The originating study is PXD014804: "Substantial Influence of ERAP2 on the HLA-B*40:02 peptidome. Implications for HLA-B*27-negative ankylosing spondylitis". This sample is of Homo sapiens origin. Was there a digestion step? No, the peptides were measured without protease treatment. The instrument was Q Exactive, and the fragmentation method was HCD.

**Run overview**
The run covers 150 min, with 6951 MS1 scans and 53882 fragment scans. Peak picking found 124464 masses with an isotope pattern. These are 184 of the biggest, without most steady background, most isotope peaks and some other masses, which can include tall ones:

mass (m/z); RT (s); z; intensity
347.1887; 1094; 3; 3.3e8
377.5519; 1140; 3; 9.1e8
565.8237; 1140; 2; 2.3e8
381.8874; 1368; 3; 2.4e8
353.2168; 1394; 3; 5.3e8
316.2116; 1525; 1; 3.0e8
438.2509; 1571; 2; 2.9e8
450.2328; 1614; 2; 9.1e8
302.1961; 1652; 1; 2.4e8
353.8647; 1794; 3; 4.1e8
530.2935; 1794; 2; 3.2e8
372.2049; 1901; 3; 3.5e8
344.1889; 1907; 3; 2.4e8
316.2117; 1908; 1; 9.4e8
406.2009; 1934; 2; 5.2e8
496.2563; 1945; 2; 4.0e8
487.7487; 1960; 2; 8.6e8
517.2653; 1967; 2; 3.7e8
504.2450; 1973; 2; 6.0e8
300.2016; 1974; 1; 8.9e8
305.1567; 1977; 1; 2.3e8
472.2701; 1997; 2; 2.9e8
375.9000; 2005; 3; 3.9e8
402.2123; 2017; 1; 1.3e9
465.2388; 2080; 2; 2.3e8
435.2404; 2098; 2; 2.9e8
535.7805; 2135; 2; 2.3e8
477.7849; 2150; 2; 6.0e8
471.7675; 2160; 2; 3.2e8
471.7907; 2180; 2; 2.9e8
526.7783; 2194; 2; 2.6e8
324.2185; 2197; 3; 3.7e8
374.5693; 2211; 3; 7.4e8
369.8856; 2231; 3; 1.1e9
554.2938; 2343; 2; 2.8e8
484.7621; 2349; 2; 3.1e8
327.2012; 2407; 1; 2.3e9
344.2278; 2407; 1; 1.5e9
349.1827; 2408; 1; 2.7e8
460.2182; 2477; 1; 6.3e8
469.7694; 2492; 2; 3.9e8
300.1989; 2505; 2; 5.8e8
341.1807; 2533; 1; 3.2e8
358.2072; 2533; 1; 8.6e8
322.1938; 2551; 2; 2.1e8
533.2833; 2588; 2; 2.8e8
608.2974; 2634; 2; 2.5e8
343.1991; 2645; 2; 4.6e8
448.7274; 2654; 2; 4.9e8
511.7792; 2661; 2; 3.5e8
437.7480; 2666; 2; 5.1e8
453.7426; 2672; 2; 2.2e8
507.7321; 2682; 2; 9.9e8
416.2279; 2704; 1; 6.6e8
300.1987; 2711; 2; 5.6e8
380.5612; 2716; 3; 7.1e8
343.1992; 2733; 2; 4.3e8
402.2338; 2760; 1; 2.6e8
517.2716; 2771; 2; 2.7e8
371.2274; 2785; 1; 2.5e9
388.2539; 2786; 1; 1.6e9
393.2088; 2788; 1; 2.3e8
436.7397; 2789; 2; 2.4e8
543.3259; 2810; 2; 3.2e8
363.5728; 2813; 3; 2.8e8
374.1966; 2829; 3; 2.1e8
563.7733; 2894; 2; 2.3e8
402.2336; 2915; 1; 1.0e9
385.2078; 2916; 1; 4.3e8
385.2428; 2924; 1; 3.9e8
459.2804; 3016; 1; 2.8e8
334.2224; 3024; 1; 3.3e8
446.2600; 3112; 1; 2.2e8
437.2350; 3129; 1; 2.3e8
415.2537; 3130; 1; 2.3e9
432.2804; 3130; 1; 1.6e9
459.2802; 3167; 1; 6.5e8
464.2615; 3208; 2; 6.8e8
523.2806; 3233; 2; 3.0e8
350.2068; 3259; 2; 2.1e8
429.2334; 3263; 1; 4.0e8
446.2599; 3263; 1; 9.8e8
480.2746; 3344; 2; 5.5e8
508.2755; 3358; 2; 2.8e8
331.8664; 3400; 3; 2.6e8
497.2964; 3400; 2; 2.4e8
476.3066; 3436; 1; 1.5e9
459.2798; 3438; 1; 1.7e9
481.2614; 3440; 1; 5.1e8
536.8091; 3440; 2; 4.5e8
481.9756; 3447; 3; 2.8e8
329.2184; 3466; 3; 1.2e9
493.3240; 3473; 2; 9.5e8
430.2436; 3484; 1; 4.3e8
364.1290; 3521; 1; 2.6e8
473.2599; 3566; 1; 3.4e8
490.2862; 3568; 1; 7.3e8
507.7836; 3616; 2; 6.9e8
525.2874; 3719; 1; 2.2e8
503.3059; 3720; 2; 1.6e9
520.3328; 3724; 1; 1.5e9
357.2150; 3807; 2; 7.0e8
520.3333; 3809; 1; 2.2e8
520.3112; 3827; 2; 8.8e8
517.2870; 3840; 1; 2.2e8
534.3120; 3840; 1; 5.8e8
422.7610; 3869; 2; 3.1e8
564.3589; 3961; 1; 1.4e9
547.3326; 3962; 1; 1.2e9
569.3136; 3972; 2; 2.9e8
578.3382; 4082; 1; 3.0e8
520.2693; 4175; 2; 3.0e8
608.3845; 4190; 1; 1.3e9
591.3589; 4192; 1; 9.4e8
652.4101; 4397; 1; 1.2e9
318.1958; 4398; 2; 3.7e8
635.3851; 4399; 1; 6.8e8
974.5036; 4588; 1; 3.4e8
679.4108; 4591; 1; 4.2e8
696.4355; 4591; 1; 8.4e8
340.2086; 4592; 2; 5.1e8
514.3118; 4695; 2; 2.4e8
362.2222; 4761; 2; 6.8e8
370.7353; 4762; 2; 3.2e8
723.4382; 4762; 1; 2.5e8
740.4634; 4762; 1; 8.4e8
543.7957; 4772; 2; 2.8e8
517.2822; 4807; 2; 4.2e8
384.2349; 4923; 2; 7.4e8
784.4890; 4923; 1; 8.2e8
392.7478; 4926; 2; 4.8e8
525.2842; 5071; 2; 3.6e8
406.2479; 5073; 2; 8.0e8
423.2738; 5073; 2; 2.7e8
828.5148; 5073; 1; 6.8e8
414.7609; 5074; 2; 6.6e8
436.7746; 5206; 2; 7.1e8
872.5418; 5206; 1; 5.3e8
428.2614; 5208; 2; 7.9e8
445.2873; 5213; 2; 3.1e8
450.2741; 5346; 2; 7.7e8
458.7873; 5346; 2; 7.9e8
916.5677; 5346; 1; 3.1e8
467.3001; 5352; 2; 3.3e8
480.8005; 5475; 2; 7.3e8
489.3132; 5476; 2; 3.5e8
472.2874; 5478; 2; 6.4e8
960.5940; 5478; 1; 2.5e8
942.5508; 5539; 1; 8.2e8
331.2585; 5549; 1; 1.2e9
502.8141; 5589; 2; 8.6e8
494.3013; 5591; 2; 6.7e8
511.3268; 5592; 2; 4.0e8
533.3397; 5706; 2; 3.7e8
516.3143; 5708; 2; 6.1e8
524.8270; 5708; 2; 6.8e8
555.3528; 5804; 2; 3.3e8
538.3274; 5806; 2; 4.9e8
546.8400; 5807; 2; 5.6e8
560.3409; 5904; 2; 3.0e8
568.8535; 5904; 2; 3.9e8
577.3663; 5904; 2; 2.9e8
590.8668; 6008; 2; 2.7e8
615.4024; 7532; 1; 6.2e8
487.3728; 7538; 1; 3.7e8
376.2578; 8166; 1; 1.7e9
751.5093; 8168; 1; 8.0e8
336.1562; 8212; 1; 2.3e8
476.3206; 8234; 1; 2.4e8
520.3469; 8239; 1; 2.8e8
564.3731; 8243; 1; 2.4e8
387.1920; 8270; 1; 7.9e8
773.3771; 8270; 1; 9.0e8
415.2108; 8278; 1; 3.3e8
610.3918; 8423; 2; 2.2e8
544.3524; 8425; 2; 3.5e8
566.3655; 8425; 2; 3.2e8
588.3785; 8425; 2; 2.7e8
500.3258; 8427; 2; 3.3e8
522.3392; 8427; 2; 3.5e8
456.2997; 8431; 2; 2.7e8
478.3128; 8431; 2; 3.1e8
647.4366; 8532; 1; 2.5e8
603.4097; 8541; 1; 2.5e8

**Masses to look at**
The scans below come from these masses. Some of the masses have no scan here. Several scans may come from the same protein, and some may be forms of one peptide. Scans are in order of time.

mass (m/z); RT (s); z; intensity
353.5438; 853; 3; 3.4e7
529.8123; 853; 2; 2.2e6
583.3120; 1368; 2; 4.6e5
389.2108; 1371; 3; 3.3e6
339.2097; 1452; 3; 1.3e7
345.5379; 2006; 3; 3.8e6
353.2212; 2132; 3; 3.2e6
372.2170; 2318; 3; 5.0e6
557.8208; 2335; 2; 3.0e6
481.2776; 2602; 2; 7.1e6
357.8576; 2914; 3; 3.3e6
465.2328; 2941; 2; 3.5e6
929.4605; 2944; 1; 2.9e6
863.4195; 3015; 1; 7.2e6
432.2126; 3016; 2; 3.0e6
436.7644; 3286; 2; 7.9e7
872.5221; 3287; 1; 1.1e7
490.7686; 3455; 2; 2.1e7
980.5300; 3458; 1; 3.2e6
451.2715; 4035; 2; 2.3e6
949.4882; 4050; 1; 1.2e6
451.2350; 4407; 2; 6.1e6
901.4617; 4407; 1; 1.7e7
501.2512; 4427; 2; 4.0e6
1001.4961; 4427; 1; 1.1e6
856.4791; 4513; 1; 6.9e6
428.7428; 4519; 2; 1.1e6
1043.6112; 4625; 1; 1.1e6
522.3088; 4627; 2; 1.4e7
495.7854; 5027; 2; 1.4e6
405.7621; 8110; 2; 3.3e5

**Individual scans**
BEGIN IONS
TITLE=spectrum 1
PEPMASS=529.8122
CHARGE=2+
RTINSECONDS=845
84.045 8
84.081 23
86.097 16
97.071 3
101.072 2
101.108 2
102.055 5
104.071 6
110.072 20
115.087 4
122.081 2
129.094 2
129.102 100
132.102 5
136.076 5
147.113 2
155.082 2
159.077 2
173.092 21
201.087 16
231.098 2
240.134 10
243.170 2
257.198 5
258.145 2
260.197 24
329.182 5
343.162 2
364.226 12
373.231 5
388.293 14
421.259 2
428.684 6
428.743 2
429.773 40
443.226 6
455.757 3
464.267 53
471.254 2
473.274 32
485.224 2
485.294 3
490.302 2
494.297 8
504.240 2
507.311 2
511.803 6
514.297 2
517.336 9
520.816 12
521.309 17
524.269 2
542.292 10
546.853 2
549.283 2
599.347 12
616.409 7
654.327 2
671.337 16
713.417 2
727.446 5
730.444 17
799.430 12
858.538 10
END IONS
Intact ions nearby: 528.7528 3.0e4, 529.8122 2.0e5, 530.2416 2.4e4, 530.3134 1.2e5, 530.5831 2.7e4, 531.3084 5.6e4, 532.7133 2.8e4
Best match: AEKNVEKKI (confident, 99%)
From: Large ribosomal subunit protein uL13 (RPL13A, P40429)
Interpreted peaks: imm E-H2O at 84.045; imm K-NH3 at 84.081; imm L/I at 86.097; imm K at 101.108; imm E at 102.055; y(1) at 132.102; a(2) at 173.092; b(2) at 201.087; internal EK-H2O at 240.134; y(2)-NH3 at 243.170; internal KK at 257.198; internal EK at 258.145; y(2) at 260.197; b(3) at 329.182; internal NVE at 343.162; y(3) at 388.293; y(7)-NH3++ at 421.259; y(7)++ at 429.773; b(4) at 443.226; b(8)-NH3++ at 455.757; b(8)++ at 464.267; internal EKNV at 471.254; y(8)-H2O++ at 485.294; y(8)++ at 494.297; a(5) at 514.297; y(4) at 517.336; precursor-H2O++ at 520.816; b(5) at 542.292; y(5) at 616.409; b(6) at 671.337; y(6)-NH3 at 713.417; y(6) at 730.444; b(7) at 799.430; y(7) at 858.538

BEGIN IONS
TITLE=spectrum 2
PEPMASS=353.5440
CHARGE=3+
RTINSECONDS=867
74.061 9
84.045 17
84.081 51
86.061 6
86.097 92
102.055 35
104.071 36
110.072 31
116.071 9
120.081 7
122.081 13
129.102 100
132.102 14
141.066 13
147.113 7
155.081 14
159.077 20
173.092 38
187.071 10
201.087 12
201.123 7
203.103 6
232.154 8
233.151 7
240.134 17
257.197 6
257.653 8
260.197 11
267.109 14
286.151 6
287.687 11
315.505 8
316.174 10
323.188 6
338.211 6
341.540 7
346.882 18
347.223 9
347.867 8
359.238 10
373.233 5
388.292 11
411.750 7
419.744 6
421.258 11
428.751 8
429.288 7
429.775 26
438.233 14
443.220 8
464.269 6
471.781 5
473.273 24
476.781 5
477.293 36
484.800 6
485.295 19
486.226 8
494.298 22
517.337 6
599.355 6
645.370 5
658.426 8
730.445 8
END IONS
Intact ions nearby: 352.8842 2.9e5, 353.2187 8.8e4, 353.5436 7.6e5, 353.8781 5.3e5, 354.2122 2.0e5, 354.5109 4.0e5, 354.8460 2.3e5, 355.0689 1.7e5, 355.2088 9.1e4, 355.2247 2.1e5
Same neutral mass as scan 1, in a different charge state and at about the same time. Recurring here: scan 1's b(8)++, y(1), y(2), y(3), y(4), y(6), y(7)++ and y(8)++.
Best match: AEKNVEKKI (confident, 99%)
From: Large ribosomal subunit protein uL13 (RPL13A, P40429)
Interpreted peaks: imm E-H2O at 84.045; imm K-NH3 at 84.081; imm L/I at 86.097; imm E at 102.055; y(1) at 132.102; a(2) at 173.092; b(2) at 201.087; y(2) at 260.197; precursor-NH3+++ at 347.867; y(3) at 388.292; y(7)-NH3++ at 421.258; y(7)++ at 429.775; b(4) at 443.220; b(8)++ at 464.269; y(8)-H2O++ at 485.295; y(8)++ at 494.298; y(4) at 517.337; y(6) at 730.445

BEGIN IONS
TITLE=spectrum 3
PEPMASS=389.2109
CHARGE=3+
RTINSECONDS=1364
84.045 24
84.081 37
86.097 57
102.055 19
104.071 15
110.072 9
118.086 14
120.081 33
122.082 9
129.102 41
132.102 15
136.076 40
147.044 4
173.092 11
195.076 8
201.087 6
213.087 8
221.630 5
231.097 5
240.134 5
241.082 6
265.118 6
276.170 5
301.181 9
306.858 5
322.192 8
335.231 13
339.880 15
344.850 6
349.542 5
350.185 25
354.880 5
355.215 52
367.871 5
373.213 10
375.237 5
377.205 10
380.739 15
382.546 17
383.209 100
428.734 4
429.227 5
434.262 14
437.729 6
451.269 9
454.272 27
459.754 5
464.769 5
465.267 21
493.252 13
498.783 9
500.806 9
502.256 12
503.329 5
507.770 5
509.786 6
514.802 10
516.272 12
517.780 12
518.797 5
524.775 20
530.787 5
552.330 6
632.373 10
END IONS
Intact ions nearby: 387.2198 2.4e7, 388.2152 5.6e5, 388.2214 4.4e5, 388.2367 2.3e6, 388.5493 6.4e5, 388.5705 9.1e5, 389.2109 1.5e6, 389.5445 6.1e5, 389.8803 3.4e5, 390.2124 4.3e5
Best match: EEFKEKRTV (confident, 99%)
From: BolA-like protein 3 (BOLA3, Q53S33)
Interpreted peaks: imm E-H2O at 84.045; imm K-NH3 at 84.081; a(1) at 102.055; y(1) at 118.086; imm F at 120.081; a(2) at 231.097; b(2)-H2O at 241.082; y(3) at 375.237; y(6)++ at 380.739; precursor-H2O+++ at 383.209; y(7)++ at 454.272; y(4) at 503.329; y(8)-H2O++ at 509.786; y(8)++ at 518.797; b(8)++ at 524.775; y(5) at 632.373

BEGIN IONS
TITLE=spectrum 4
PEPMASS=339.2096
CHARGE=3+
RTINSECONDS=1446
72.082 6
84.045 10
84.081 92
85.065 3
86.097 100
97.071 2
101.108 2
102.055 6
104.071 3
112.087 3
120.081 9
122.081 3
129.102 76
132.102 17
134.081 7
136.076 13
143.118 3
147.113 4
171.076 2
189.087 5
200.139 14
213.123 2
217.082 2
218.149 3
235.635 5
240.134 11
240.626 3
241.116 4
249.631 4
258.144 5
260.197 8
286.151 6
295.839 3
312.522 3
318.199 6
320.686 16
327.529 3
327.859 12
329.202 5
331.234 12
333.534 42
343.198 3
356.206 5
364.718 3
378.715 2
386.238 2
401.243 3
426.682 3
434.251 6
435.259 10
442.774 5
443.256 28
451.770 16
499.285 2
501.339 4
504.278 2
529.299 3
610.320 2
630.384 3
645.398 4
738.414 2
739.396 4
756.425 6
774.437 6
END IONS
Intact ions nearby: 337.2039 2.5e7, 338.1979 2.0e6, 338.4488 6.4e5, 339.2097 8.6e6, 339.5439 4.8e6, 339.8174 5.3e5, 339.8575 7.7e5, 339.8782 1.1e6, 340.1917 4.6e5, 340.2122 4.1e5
Best match: unassigned

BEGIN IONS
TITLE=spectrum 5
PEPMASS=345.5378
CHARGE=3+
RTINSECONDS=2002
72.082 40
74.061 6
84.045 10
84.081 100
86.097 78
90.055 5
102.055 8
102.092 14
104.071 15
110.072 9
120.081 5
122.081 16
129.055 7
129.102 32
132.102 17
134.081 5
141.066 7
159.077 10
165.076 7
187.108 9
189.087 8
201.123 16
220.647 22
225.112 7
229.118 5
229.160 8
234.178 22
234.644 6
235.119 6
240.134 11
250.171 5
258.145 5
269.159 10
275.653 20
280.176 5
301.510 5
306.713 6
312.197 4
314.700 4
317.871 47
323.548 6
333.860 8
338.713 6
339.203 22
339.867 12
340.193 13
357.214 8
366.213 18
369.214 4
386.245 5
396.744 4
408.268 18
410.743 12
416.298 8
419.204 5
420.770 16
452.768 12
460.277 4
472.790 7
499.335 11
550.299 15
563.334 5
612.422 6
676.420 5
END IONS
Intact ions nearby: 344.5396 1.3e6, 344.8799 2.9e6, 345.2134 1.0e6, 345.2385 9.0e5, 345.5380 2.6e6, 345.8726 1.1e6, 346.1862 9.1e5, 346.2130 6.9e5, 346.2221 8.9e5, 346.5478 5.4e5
Best match: KEKVPSPHL (confident, 99%)
From: Syndetin (VPS50, Q96JG6)
Interpreted peaks: imm V at 72.082; imm E-H2O at 84.045; imm K-NH3 at 84.081; imm L/I at 86.097; imm E at 102.055; imm H at 110.072; y(1) at 132.102; b(4)-NH3++ at 234.644; b(2)-H2O at 240.134; b(2) at 258.145; y(2) at 269.159; y(5)++ at 275.653; internal EKV-H2O at 339.203; internal EKV at 357.214; y(3) at 366.213; b(3)-NH3 at 369.214; internal PSPH at 419.204; y(5) at 550.299

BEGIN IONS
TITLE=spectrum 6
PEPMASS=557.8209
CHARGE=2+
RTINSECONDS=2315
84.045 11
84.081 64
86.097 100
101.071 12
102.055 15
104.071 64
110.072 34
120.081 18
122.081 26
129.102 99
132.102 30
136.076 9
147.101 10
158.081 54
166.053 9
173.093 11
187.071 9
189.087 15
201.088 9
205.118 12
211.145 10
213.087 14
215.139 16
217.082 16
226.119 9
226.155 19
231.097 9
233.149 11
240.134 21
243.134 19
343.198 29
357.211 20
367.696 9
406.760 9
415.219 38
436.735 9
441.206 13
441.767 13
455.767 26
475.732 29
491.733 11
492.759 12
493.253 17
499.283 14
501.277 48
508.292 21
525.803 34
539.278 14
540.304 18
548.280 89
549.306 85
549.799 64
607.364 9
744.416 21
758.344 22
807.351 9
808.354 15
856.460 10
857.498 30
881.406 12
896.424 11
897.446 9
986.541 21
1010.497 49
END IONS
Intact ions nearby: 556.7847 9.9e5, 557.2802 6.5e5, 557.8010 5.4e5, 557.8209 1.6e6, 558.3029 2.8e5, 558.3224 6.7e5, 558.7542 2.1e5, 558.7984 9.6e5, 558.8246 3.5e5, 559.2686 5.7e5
Best match: KELHRFVSV (confident, 99%)
From: Protein YIF1A (YIF1A, O95070)
Interpreted peaks: imm E-H2O at 84.045; imm K-NH3 at 84.081; imm L/I at 86.097; imm E at 102.055; imm H at 110.072; imm F at 120.081; y(2) at 205.118; b(2)-H2O at 240.134; b(7)++ at 455.767; b(8)++ at 499.283; b(4) at 508.292; internal HRFV at 540.304; precursor-NH3++ at 549.306; y(6) at 744.416; y(7) at 857.498; y(8) at 986.541

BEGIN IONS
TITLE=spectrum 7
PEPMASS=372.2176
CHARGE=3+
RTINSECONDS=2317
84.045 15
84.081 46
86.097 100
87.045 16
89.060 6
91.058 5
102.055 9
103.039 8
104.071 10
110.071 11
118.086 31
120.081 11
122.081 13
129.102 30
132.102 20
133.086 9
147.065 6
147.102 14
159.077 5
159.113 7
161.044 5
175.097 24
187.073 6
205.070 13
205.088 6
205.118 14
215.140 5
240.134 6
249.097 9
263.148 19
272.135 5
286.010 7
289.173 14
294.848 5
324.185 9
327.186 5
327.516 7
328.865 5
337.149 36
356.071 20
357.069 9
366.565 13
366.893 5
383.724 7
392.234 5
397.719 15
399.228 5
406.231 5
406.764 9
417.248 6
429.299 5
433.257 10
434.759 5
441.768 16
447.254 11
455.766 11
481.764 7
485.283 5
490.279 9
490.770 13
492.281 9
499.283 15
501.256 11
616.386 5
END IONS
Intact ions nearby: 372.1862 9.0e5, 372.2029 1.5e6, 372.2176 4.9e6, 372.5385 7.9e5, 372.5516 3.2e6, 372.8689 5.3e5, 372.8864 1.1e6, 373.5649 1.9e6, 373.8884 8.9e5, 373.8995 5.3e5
The same neutral mass as scan 6, in a different charge state and at about the same time. The peaks in common include scan 6's b(7)++, b(8)++ and y(2).
Best match: KELHRFVSV (fairly confident, 90%)
From: Protein YIF1A (YIF1A, O95070)
Interpreted peaks: imm E-H2O at 84.045; imm K-NH3 at 84.081; imm L/I at 86.097; imm E at 102.055; imm H at 110.071; y(1) at 118.086; imm F at 120.081; y(2) at 205.118; b(2)-H2O at 240.134; b(5)-NH3++ at 324.185; b(6)-NH3++ at 397.719; b(6)++ at 406.231; b(7)-NH3++ at 447.254; b(7)++ at 455.766; b(4)-H2O at 490.279; b(8)-NH3++ at 490.770; b(8)++ at 499.283

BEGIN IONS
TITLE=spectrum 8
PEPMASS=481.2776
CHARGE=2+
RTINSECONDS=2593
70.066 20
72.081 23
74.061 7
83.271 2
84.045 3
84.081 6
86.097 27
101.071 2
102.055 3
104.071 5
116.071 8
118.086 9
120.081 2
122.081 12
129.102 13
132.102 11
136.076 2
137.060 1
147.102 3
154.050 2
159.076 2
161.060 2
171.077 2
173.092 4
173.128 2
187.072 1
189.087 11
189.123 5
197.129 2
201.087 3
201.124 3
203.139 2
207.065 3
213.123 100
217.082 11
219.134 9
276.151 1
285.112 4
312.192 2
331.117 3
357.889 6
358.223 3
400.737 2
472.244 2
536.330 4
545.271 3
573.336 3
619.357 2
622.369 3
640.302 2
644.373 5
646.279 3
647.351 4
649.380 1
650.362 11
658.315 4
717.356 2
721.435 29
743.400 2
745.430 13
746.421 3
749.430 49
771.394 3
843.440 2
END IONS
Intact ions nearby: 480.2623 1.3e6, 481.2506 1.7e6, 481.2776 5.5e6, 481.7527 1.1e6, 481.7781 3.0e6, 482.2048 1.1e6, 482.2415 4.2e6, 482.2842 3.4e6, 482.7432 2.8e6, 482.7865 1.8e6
Best match: REAPPVVPP (fairly confident, 90%)
From: Mitotic checkpoint serine/threonine-protein kinase BUB1 (BUB1, O43683)
Interpreted peaks: imm P at 70.066; imm V at 72.081; imm E-H2O at 84.045; imm E at 102.055; y(1) at 116.071; internal EA-CO at 173.092; internal PV at 197.129; internal EA at 201.087; y(2) at 213.123; b(5)++ at 276.151; y(3) at 312.192; a(6) at 622.369; b(6) at 650.362; a(7) at 721.435; b(7) at 749.430

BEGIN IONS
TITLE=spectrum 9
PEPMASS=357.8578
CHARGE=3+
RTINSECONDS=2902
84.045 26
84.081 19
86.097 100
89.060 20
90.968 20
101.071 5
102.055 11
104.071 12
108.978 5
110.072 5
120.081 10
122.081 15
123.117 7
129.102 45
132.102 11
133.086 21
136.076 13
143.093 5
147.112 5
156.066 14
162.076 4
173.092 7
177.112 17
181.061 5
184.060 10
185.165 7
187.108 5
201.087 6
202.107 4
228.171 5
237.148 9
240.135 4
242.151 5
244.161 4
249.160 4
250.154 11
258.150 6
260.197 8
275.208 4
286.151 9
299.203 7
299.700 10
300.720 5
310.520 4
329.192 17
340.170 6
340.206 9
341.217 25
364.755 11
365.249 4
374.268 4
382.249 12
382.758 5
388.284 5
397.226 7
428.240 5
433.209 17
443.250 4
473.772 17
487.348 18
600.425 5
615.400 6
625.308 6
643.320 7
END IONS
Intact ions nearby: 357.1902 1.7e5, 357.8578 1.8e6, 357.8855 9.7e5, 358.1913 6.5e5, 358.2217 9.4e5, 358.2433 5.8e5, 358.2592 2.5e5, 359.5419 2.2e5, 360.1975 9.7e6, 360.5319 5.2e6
Best match: unknown

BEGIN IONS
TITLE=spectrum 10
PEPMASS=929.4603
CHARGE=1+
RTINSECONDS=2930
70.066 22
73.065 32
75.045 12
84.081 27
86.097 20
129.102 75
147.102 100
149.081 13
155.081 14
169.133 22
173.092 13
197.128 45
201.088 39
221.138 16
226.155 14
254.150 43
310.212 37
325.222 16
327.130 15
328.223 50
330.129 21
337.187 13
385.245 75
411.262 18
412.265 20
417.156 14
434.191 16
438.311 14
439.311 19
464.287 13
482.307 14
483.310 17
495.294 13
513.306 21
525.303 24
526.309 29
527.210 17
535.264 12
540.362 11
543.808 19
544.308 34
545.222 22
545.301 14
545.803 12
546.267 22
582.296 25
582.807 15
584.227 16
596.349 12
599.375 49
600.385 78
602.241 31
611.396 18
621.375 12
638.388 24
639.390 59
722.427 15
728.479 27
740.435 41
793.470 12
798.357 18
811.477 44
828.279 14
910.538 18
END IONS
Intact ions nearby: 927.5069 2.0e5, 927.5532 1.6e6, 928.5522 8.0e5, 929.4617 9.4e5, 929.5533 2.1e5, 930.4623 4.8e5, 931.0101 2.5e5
Best match: AEESQGPVL (confident, 99%)
From: Pro-interleukin-16 (IL16, Q14005)
Interpreted peaks: imm P at 70.066; imm L/I at 86.097; a(2) at 173.092; b(2) at 201.088; internal GPV at 254.150; y(3)-H2O at 310.212; y(3) at 328.223; b(3) at 330.129; y(4) at 385.245; b(4) at 417.156; y(5) at 513.306; b(5)-H2O at 527.210; b(5) at 545.222; b(6)-H2O at 584.227; b(6) at 602.241; b(8) at 798.357

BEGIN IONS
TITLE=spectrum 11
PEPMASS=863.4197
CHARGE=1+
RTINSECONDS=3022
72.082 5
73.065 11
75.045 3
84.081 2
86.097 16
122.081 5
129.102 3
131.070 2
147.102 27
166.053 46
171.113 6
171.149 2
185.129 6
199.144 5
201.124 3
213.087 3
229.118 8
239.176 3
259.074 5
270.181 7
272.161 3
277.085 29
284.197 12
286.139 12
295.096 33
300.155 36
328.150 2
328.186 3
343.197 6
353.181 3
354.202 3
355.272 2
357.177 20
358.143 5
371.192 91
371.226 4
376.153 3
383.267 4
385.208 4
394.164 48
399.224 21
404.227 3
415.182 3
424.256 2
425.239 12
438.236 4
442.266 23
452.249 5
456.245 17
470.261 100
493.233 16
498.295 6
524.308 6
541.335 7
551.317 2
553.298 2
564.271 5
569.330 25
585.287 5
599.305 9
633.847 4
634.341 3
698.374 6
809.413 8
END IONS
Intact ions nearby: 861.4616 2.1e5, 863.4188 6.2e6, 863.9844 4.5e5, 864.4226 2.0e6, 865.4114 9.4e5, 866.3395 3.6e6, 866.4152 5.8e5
Best match: ADIAVVEM(+15.99) (confident, 99%)
From: Mitogen-activated protein kinase kinase kinase 5 (MAP3K5, Q99683)
Interpreted peaks: imm V at 72.082; imm L/I at 86.097; y(1) at 166.053; internal AV at 171.113; internal VV-CO at 171.149; internal IA at 185.129; internal VV at 199.144; internal DI-CO at 201.124; internal DI at 229.118; internal AVV at 270.181; a(3) at 272.161; y(2)-H2O at 277.085; internal IAV at 284.197; y(2) at 295.096; b(3) at 300.155; internal VVE at 328.186; a(4) at 343.197; b(4)-H2O at 353.181; b(4) at 371.192; y(3)-H2O at 376.153; internal IAVV at 383.267; y(3) at 394.164; internal DIAV at 399.224; a(5) at 442.266; b(5)-H2O at 452.249; b(5) at 470.261; y(4) at 493.233; a(6) at 541.335; b(6)-H2O at 551.317; y(5) at 564.271; b(6) at 569.330; b(7) at 698.374

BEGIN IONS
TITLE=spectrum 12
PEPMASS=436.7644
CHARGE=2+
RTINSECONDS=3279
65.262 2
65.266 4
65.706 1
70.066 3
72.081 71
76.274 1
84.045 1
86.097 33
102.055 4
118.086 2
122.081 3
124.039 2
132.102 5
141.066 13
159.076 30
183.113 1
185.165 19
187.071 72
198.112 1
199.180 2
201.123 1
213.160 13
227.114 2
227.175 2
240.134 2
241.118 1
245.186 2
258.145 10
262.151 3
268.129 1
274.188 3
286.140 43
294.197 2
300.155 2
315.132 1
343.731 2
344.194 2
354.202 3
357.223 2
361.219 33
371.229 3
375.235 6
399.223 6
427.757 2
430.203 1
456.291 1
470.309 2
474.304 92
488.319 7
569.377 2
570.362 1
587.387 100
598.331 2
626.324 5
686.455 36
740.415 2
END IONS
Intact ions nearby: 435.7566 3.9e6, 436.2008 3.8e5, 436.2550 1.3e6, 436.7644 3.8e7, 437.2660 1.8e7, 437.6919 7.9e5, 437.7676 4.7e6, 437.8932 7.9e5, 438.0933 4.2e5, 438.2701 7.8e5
Best match: GEVLISRV (confident, 99%)
From: AP-2 complex subunit mu (AP2M1, Q96CW1)
Interpreted peaks: imm V at 72.081; imm E-H2O at 84.045; imm L/I at 86.097; imm E at 102.055; y(1) at 118.086; a(2) at 159.076; internal IS-H2O at 183.113; internal VL-CO at 185.165; b(2) at 187.071; internal LI-CO at 199.180; internal IS at 201.123; internal VL at 213.160; internal LI at 227.175; a(3) at 258.145; b(3)-H2O at 268.129; y(2) at 274.188; b(3) at 286.140; y(5)++ at 294.197; y(6)++ at 343.731; y(3)-NH3 at 344.194; internal ISR at 357.223; y(3) at 361.219; a(4) at 371.229; b(4) at 399.223; precursor-H2O++ at 427.757; y(4)-H2O at 456.291; internal LISR at 470.309; y(4) at 474.304; y(5)-H2O at 569.377; y(5)-NH3 at 570.362; y(5) at 587.387; y(6) at 686.455

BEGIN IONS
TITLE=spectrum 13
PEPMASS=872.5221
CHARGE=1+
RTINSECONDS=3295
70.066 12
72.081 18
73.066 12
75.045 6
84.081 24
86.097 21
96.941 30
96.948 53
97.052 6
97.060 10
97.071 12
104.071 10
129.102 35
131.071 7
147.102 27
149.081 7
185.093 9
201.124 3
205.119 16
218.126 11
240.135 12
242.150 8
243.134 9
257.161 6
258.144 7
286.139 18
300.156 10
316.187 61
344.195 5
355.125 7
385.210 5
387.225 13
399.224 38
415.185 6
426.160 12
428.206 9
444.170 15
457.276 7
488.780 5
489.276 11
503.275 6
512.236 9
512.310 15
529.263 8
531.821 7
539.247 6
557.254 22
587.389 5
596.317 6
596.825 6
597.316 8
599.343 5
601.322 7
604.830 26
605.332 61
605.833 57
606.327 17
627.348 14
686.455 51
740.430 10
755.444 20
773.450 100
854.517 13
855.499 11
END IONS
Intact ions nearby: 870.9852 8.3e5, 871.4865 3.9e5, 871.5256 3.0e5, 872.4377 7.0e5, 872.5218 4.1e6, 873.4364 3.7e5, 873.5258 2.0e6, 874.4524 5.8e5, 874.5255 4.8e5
The same neutral mass as scan 12, in a different charge state and at about the same time. Recurring here: that scan's b(3), b(4), y(5) and y(6).
Best match: GEVLISRV (confident, 99%)
From: AP-2 complex subunit mu (AP2M1, Q96CW1)
Interpreted peaks: imm V at 72.081; imm L/I at 86.097; a(3) at 258.144; b(3) at 286.139; b(4) at 399.224; y(4)-NH3 at 457.276; b(5) at 512.310; y(5) at 587.389; b(6) at 599.343; y(6) at 686.455; b(7) at 755.444; precursor-H2O at 854.517; precursor-NH3 at 855.499

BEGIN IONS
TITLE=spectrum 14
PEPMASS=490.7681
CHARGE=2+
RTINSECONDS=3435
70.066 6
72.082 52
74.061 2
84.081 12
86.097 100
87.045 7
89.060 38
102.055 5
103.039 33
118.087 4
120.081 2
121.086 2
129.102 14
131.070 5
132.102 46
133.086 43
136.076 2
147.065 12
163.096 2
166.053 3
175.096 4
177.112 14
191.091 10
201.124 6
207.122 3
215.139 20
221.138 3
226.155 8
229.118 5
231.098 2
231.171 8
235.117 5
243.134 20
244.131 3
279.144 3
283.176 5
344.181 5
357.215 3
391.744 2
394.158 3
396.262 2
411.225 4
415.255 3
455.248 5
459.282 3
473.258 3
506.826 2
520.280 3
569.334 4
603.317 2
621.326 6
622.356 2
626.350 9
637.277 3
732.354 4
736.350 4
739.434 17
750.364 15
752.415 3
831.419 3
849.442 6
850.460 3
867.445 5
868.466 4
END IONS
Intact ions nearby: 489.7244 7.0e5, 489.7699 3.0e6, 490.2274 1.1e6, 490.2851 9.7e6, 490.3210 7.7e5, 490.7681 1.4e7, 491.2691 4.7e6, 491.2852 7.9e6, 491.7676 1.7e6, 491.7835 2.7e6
Best match: IDKYTEVL (confident, 99%)
From: Large ribosomal subunit protein uL13 (RPL13A, P40429)
Interpreted peaks: imm V at 72.082; imm T at 74.061; imm K-NH3 at 84.081; imm L/I at 86.097; imm E at 102.055; y(1) at 132.102; imm Y at 136.076; a(2) at 201.124; b(2) at 229.118; internal TE at 231.098; y(2) at 231.171; internal DK at 244.131; b(3) at 357.215; internal YTE at 394.158; b(4) at 520.280; b(5)-H2O at 603.317; b(5) at 621.326; b(6)-H2O at 732.354; b(6) at 750.364; y(6) at 752.415; b(7)-H2O at 831.419; b(7) at 849.442; y(7) at 867.445

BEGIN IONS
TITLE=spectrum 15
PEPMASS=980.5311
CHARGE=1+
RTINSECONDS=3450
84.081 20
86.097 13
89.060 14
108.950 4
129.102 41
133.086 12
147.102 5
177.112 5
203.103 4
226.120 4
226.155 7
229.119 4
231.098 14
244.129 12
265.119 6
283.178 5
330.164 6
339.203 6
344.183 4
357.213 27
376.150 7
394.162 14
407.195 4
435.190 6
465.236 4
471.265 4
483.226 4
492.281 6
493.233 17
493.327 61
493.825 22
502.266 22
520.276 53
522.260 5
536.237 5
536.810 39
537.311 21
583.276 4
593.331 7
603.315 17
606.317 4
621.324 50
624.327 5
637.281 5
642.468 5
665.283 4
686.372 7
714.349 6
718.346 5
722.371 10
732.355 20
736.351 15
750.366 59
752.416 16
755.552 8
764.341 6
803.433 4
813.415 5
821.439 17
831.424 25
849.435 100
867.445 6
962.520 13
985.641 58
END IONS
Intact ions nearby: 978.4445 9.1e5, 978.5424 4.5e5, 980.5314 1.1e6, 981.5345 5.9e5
The same neutral mass as scan 14, in a different charge state and at about the same time. The peaks in common include scan 14's b(2), b(3), b(4), b(5), b(6), b(7), y(6) and y(7).
Best match: IDKYTEVL (confident, 99%)
From: Large ribosomal subunit protein uL13 (RPL13A, P40429)
Interpreted peaks: imm K-NH3 at 84.081; imm L/I at 86.097; internal TE-CO at 203.103; b(2) at 229.119; internal TE at 231.098; internal DK at 244.129; internal YT at 265.119; internal TEV at 330.164; b(3) at 357.213; internal YTE-H2O at 376.150; internal YTE at 394.162; internal DKY at 407.195; a(4) at 492.281; b(4)-H2O at 502.266; b(4) at 520.276; a(5) at 593.331; b(5)-H2O at 603.315; y(5)-H2O at 606.317; b(5) at 621.324; y(5) at 624.327; a(6) at 722.371; b(6)-H2O at 732.355; b(6) at 750.366; y(6) at 752.416; a(7) at 821.439; b(7)-H2O at 831.424; b(7) at 849.435; y(7) at 867.445; precursor-H2O at 962.520

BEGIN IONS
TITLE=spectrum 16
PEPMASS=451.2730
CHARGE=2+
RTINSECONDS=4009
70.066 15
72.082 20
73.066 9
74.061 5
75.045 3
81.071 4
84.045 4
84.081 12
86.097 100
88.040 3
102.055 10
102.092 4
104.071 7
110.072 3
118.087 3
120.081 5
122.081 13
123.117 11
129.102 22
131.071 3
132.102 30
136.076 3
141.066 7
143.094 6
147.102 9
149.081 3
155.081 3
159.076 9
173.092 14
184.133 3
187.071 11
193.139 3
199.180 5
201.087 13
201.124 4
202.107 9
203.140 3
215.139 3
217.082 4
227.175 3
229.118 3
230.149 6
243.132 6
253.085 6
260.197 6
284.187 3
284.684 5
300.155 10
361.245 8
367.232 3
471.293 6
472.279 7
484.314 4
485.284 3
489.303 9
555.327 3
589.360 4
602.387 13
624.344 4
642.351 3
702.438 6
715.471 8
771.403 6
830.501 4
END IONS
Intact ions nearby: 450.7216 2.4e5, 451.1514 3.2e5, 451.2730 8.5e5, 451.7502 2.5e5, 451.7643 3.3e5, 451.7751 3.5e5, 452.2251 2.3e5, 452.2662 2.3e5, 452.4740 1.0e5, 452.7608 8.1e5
Best match: ADLLQTKL (confident, 99%)
From: Structural maintenance of chromosomes protein 2 (SMC2, O95347)
Interpreted peaks: imm T at 74.061; imm Q-NH3 at 84.045; imm K-NH3 at 84.081; imm L/I at 86.097; imm D at 88.040; y(1) at 132.102; a(2) at 159.076; b(2) at 187.071; internal LL-CO at 199.180; internal DL-CO at 201.124; internal LL at 227.175; internal DL at 229.118; internal TK at 230.149; y(2) at 260.197; b(3) at 300.155; y(3) at 361.245; y(4)-H2O at 471.293; y(4)-NH3 at 472.279; y(4) at 489.303; y(5) at 602.387; b(6) at 642.351; y(6) at 715.471; y(7) at 830.501

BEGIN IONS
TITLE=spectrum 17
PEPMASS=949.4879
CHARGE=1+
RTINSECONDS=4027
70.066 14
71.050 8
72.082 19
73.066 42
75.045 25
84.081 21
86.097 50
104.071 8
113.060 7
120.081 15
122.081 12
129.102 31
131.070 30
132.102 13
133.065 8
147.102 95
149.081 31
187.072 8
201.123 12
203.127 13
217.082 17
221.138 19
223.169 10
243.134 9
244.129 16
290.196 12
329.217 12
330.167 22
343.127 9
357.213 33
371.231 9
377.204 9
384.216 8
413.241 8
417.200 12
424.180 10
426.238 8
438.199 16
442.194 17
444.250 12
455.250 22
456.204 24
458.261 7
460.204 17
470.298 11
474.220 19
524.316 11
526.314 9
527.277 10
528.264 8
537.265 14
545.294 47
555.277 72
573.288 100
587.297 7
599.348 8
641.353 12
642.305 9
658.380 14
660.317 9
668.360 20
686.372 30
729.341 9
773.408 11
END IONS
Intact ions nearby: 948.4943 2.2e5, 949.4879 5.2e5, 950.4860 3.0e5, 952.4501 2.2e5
Best match: SELSGVISSA (confident, 99%)
From: Mitotic checkpoint serine/threonine-protein kinase BUB1 (BUB1, O43683)
Interpreted peaks: imm V at 72.082; imm L/I at 86.097; b(2) at 217.082; internal SGV at 244.129; b(3) at 330.167; internal LSGV at 357.213; y(4) at 377.204; b(4) at 417.200; y(5)-H2O at 458.261; b(5) at 474.220; a(6) at 545.294; b(6)-H2O at 555.277; b(6) at 573.288; a(7) at 658.380; b(7)-H2O at 668.360; b(7) at 686.372; b(8) at 773.408

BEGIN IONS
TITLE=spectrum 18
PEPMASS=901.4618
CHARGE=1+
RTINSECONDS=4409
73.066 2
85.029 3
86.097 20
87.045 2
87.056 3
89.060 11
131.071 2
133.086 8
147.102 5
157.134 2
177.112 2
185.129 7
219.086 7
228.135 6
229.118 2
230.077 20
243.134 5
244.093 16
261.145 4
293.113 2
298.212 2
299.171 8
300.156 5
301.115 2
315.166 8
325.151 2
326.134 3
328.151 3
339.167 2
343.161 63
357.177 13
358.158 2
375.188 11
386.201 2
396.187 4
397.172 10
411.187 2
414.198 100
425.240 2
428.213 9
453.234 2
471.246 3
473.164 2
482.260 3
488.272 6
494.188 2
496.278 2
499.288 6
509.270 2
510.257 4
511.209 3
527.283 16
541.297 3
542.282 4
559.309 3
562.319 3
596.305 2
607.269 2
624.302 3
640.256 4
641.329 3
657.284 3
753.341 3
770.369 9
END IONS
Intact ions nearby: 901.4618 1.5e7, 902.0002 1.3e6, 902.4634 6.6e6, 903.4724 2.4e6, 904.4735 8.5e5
Best match: NDIAINEL (confident, 99%)
From: 26S proteasome non-ATPase regulatory subunit 7 (PSMD7, P51665)
Interpreted peaks: imm L/I at 86.097; a(1) at 87.056; internal IA-CO at 157.134; internal IA at 185.129; internal IN at 228.135; internal DI at 229.118; b(2) at 230.077; y(2)-H2O at 243.134; internal NE at 244.093; y(2) at 261.145; internal IAI at 298.212; internal AIN at 299.171; internal DIA at 300.156; a(3) at 315.166; b(3) at 343.161; y(3)-H2O at 357.177; y(3) at 375.188; a(4) at 386.201; b(4)-H2O at 396.187; b(4)-NH3 at 397.172; b(4) at 414.198; internal AINE at 428.213; y(4)-NH3 at 471.246; y(4) at 488.272; a(5) at 499.288; b(5)-H2O at 509.270; b(5)-NH3 at 510.257; b(5) at 527.283; y(5)-H2O at 541.297; y(5)-NH3 at 542.282; y(5) at 559.309; b(6)-NH3 at 624.302; b(6) at 641.329; b(7)-NH3 at 753.341; b(7) at 770.369

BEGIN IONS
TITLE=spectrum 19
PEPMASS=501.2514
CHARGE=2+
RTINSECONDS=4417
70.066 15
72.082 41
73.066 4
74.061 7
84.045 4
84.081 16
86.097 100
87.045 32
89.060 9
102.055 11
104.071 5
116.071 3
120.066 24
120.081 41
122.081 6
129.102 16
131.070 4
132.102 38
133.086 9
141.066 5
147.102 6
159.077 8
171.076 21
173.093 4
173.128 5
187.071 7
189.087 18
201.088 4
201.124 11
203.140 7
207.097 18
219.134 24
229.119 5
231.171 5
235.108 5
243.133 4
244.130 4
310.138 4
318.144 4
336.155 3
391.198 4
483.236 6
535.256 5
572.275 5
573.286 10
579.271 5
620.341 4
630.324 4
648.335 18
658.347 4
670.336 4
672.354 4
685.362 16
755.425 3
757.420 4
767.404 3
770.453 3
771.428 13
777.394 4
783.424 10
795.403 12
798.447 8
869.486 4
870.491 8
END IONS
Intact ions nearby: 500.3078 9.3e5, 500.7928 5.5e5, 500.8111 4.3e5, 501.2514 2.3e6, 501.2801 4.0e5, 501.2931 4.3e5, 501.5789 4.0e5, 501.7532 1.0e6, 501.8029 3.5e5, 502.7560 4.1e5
Best match: KDFGSIFST (fairly confident, 95%)
From: Structural maintenance of chromosomes protein 2 (SMC2, O95347)
Interpreted peaks: imm T at 74.061; imm K-NH3 at 84.081; imm L/I at 86.097; y(1)-H2O at 102.055; y(1) at 120.066; imm F at 120.081; y(2)-H2O at 189.087; y(2) at 207.097; b(2) at 244.130; y(3)-H2O at 336.155; b(3) at 391.198; b(5) at 535.256; a(6) at 620.341; b(6)-H2O at 630.324; b(6) at 648.335; a(7) at 767.404; b(7)-H2O at 777.394; b(7) at 795.403

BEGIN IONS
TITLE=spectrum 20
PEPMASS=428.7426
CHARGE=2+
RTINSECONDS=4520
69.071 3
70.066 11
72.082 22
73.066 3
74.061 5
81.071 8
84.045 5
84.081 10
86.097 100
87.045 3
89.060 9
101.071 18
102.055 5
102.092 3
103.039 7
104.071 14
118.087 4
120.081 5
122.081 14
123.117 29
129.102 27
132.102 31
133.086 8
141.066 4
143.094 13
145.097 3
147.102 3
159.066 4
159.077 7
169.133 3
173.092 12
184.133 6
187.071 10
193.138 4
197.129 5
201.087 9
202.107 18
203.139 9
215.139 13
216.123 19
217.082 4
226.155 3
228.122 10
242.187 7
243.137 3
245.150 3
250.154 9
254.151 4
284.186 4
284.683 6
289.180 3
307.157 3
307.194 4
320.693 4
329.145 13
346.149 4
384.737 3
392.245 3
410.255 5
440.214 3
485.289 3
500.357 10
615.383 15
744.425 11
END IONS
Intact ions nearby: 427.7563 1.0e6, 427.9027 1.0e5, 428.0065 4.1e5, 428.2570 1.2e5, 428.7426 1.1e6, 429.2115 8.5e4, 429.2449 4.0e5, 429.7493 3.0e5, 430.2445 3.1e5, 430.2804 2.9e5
Best match: GEGPVITAL (fairly confident, 90%)
From: Lon protease homolog, mitochondrial (LONP1, P36776)
Interpreted peaks: imm P at 70.066; imm V at 72.082; imm T at 74.061; imm E-H2O at 84.045; imm L/I at 86.097; imm E at 102.055; y(1) at 132.102; a(2) at 159.077; b(2) at 187.071; y(2) at 203.139; internal GPV at 254.151; b(5) at 440.214

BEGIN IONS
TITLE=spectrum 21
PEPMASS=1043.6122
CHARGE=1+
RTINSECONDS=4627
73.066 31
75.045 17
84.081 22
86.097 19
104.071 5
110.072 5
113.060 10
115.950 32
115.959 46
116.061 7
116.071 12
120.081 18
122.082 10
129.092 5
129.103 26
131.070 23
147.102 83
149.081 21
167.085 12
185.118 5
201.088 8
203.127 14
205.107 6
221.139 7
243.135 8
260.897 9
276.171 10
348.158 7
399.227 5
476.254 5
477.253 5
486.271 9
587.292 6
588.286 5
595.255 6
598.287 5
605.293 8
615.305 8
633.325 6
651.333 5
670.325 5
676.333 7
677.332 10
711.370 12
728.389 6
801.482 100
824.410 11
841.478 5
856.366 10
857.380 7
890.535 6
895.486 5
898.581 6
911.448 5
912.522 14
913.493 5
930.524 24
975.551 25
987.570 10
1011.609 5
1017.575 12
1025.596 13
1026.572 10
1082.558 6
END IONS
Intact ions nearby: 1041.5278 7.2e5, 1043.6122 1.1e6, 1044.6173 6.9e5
Best match: LESRELLAL (confident, 99%)
From: 60S ribosomal export protein NMD3 (NMD3, Q96D46)
Interpreted peaks: imm L/I at 86.097; b(2) at 243.135; b(4) at 486.271; b(5)-NH3 at 598.287; b(5) at 615.305; b(6)-NH3 at 711.370; b(6) at 728.389; y(7) at 801.482; b(7) at 841.478; b(8)-NH3 at 895.486; b(8) at 912.522; y(8)-NH3 at 913.493; y(8) at 930.524; precursor-H2O at 1025.596; precursor-NH3 at 1026.572

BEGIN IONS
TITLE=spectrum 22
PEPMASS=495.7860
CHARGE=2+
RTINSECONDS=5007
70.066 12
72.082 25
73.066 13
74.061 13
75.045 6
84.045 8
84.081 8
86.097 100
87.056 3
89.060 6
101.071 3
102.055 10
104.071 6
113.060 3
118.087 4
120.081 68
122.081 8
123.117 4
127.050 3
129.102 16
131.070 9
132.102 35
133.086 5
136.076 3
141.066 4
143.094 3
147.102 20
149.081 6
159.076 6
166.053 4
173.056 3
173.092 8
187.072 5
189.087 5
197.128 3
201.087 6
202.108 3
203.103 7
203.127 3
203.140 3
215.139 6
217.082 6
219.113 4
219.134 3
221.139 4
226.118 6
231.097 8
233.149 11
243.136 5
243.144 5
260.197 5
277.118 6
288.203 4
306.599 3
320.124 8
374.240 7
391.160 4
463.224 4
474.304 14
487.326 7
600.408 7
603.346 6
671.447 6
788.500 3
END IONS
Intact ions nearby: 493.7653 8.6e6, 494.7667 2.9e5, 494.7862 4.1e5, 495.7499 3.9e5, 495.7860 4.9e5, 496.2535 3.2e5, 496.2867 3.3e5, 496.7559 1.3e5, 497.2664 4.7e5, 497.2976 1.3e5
Best match: GDFALINKL (confident, 99%)
From: Arginyl-tRNA--protein transferase 1 (ATE1, O95260)
Interpreted peaks: imm K-NH3 at 84.081; imm L/I at 86.097; imm N at 87.056; imm F at 120.081; y(1) at 132.102; b(2) at 173.056; internal FA at 219.113; internal NK at 243.144; y(2) at 260.197; b(3) at 320.124; y(3) at 374.240; b(4) at 391.160; y(4) at 487.326; y(5) at 600.408; y(6) at 671.447

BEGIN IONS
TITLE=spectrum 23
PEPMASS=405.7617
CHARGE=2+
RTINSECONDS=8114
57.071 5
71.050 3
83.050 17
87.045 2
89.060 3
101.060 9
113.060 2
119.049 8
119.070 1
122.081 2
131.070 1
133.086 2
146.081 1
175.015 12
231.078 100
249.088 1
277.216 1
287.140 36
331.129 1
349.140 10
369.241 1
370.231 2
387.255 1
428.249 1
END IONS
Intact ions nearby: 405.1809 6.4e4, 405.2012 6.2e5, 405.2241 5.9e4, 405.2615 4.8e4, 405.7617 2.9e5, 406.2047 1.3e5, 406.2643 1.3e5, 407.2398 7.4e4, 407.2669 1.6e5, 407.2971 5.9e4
Best match: not identified

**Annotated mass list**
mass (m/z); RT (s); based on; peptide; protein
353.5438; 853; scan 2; AEKNVEKKI; RPL13A
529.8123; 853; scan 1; AEKNVEKKI; RPL13A
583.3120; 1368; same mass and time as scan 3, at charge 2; EEFKEKRTV; BOLA3
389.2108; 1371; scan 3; EEFKEKRTV; BOLA3
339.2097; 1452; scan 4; unassigned; -
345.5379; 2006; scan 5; KEKVPSPHL; VPS50
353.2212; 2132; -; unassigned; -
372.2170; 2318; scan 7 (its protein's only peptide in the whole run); KELHRFVSV; YIF1A (rests on one peptide)
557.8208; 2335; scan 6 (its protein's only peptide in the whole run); KELHRFVSV; YIF1A (rests on one peptide)
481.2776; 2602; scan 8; REAPPVVPP; BUB1
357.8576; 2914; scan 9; unassigned; -
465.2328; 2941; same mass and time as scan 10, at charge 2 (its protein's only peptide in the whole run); AEESQGPVL; IL16 (rests on one peptide)
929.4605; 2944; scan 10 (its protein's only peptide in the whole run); AEESQGPVL; IL16 (rests on one peptide)
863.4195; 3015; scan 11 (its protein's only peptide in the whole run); ADIAVVEM(+15.99); MAP3K5 (rests on one peptide)
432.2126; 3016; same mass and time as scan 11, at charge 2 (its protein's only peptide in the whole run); ADIAVVEM(+15.99); MAP3K5 (rests on one peptide)
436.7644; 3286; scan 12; GEVLISRV; AP2M1
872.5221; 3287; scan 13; GEVLISRV; AP2M1
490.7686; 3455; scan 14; IDKYTEVL; RPL13A
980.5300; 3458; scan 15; IDKYTEVL; RPL13A
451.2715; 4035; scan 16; ADLLQTKL; SMC2
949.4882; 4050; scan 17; SELSGVISSA; BUB1
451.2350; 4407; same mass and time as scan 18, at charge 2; NDIAINEL; PSMD7
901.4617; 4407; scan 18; NDIAINEL; PSMD7
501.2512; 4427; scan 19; KDFGSIFST; SMC2
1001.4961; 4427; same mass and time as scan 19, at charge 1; KDFGSIFST; SMC2
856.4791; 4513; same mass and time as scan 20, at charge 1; GEGPVITAL; LONP1
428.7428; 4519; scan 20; GEGPVITAL; LONP1
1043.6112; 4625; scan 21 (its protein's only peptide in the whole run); LESRELLAL; NMD3 (rests on one peptide)
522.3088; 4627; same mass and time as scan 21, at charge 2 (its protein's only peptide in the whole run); LESRELLAL; NMD3 (rests on one peptide)
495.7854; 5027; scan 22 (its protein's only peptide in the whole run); GDFALINKL; ATE1 (rests on one peptide)
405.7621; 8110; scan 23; unassigned; -

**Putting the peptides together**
- Scans 1, 2, 14 and 15: 2 peptides of Large ribosomal subunit protein uL13 (RPL13A, P40429). These scans cover residues 181-196 of its 203 residues.
- Scans 8 and 17: 2 peptides of Mitotic checkpoint serine/threonine-protein kinase BUB1 (BUB1, O43683). These scans cover residues 191-200 and 356-364 of its 1085 residues.
- Scans 16 and 19: 2 peptides of Structural maintenance of chromosomes protein 2 (SMC2, O95347). These scans cover residues 726-733 and 1039-1047 of its 1197 residues.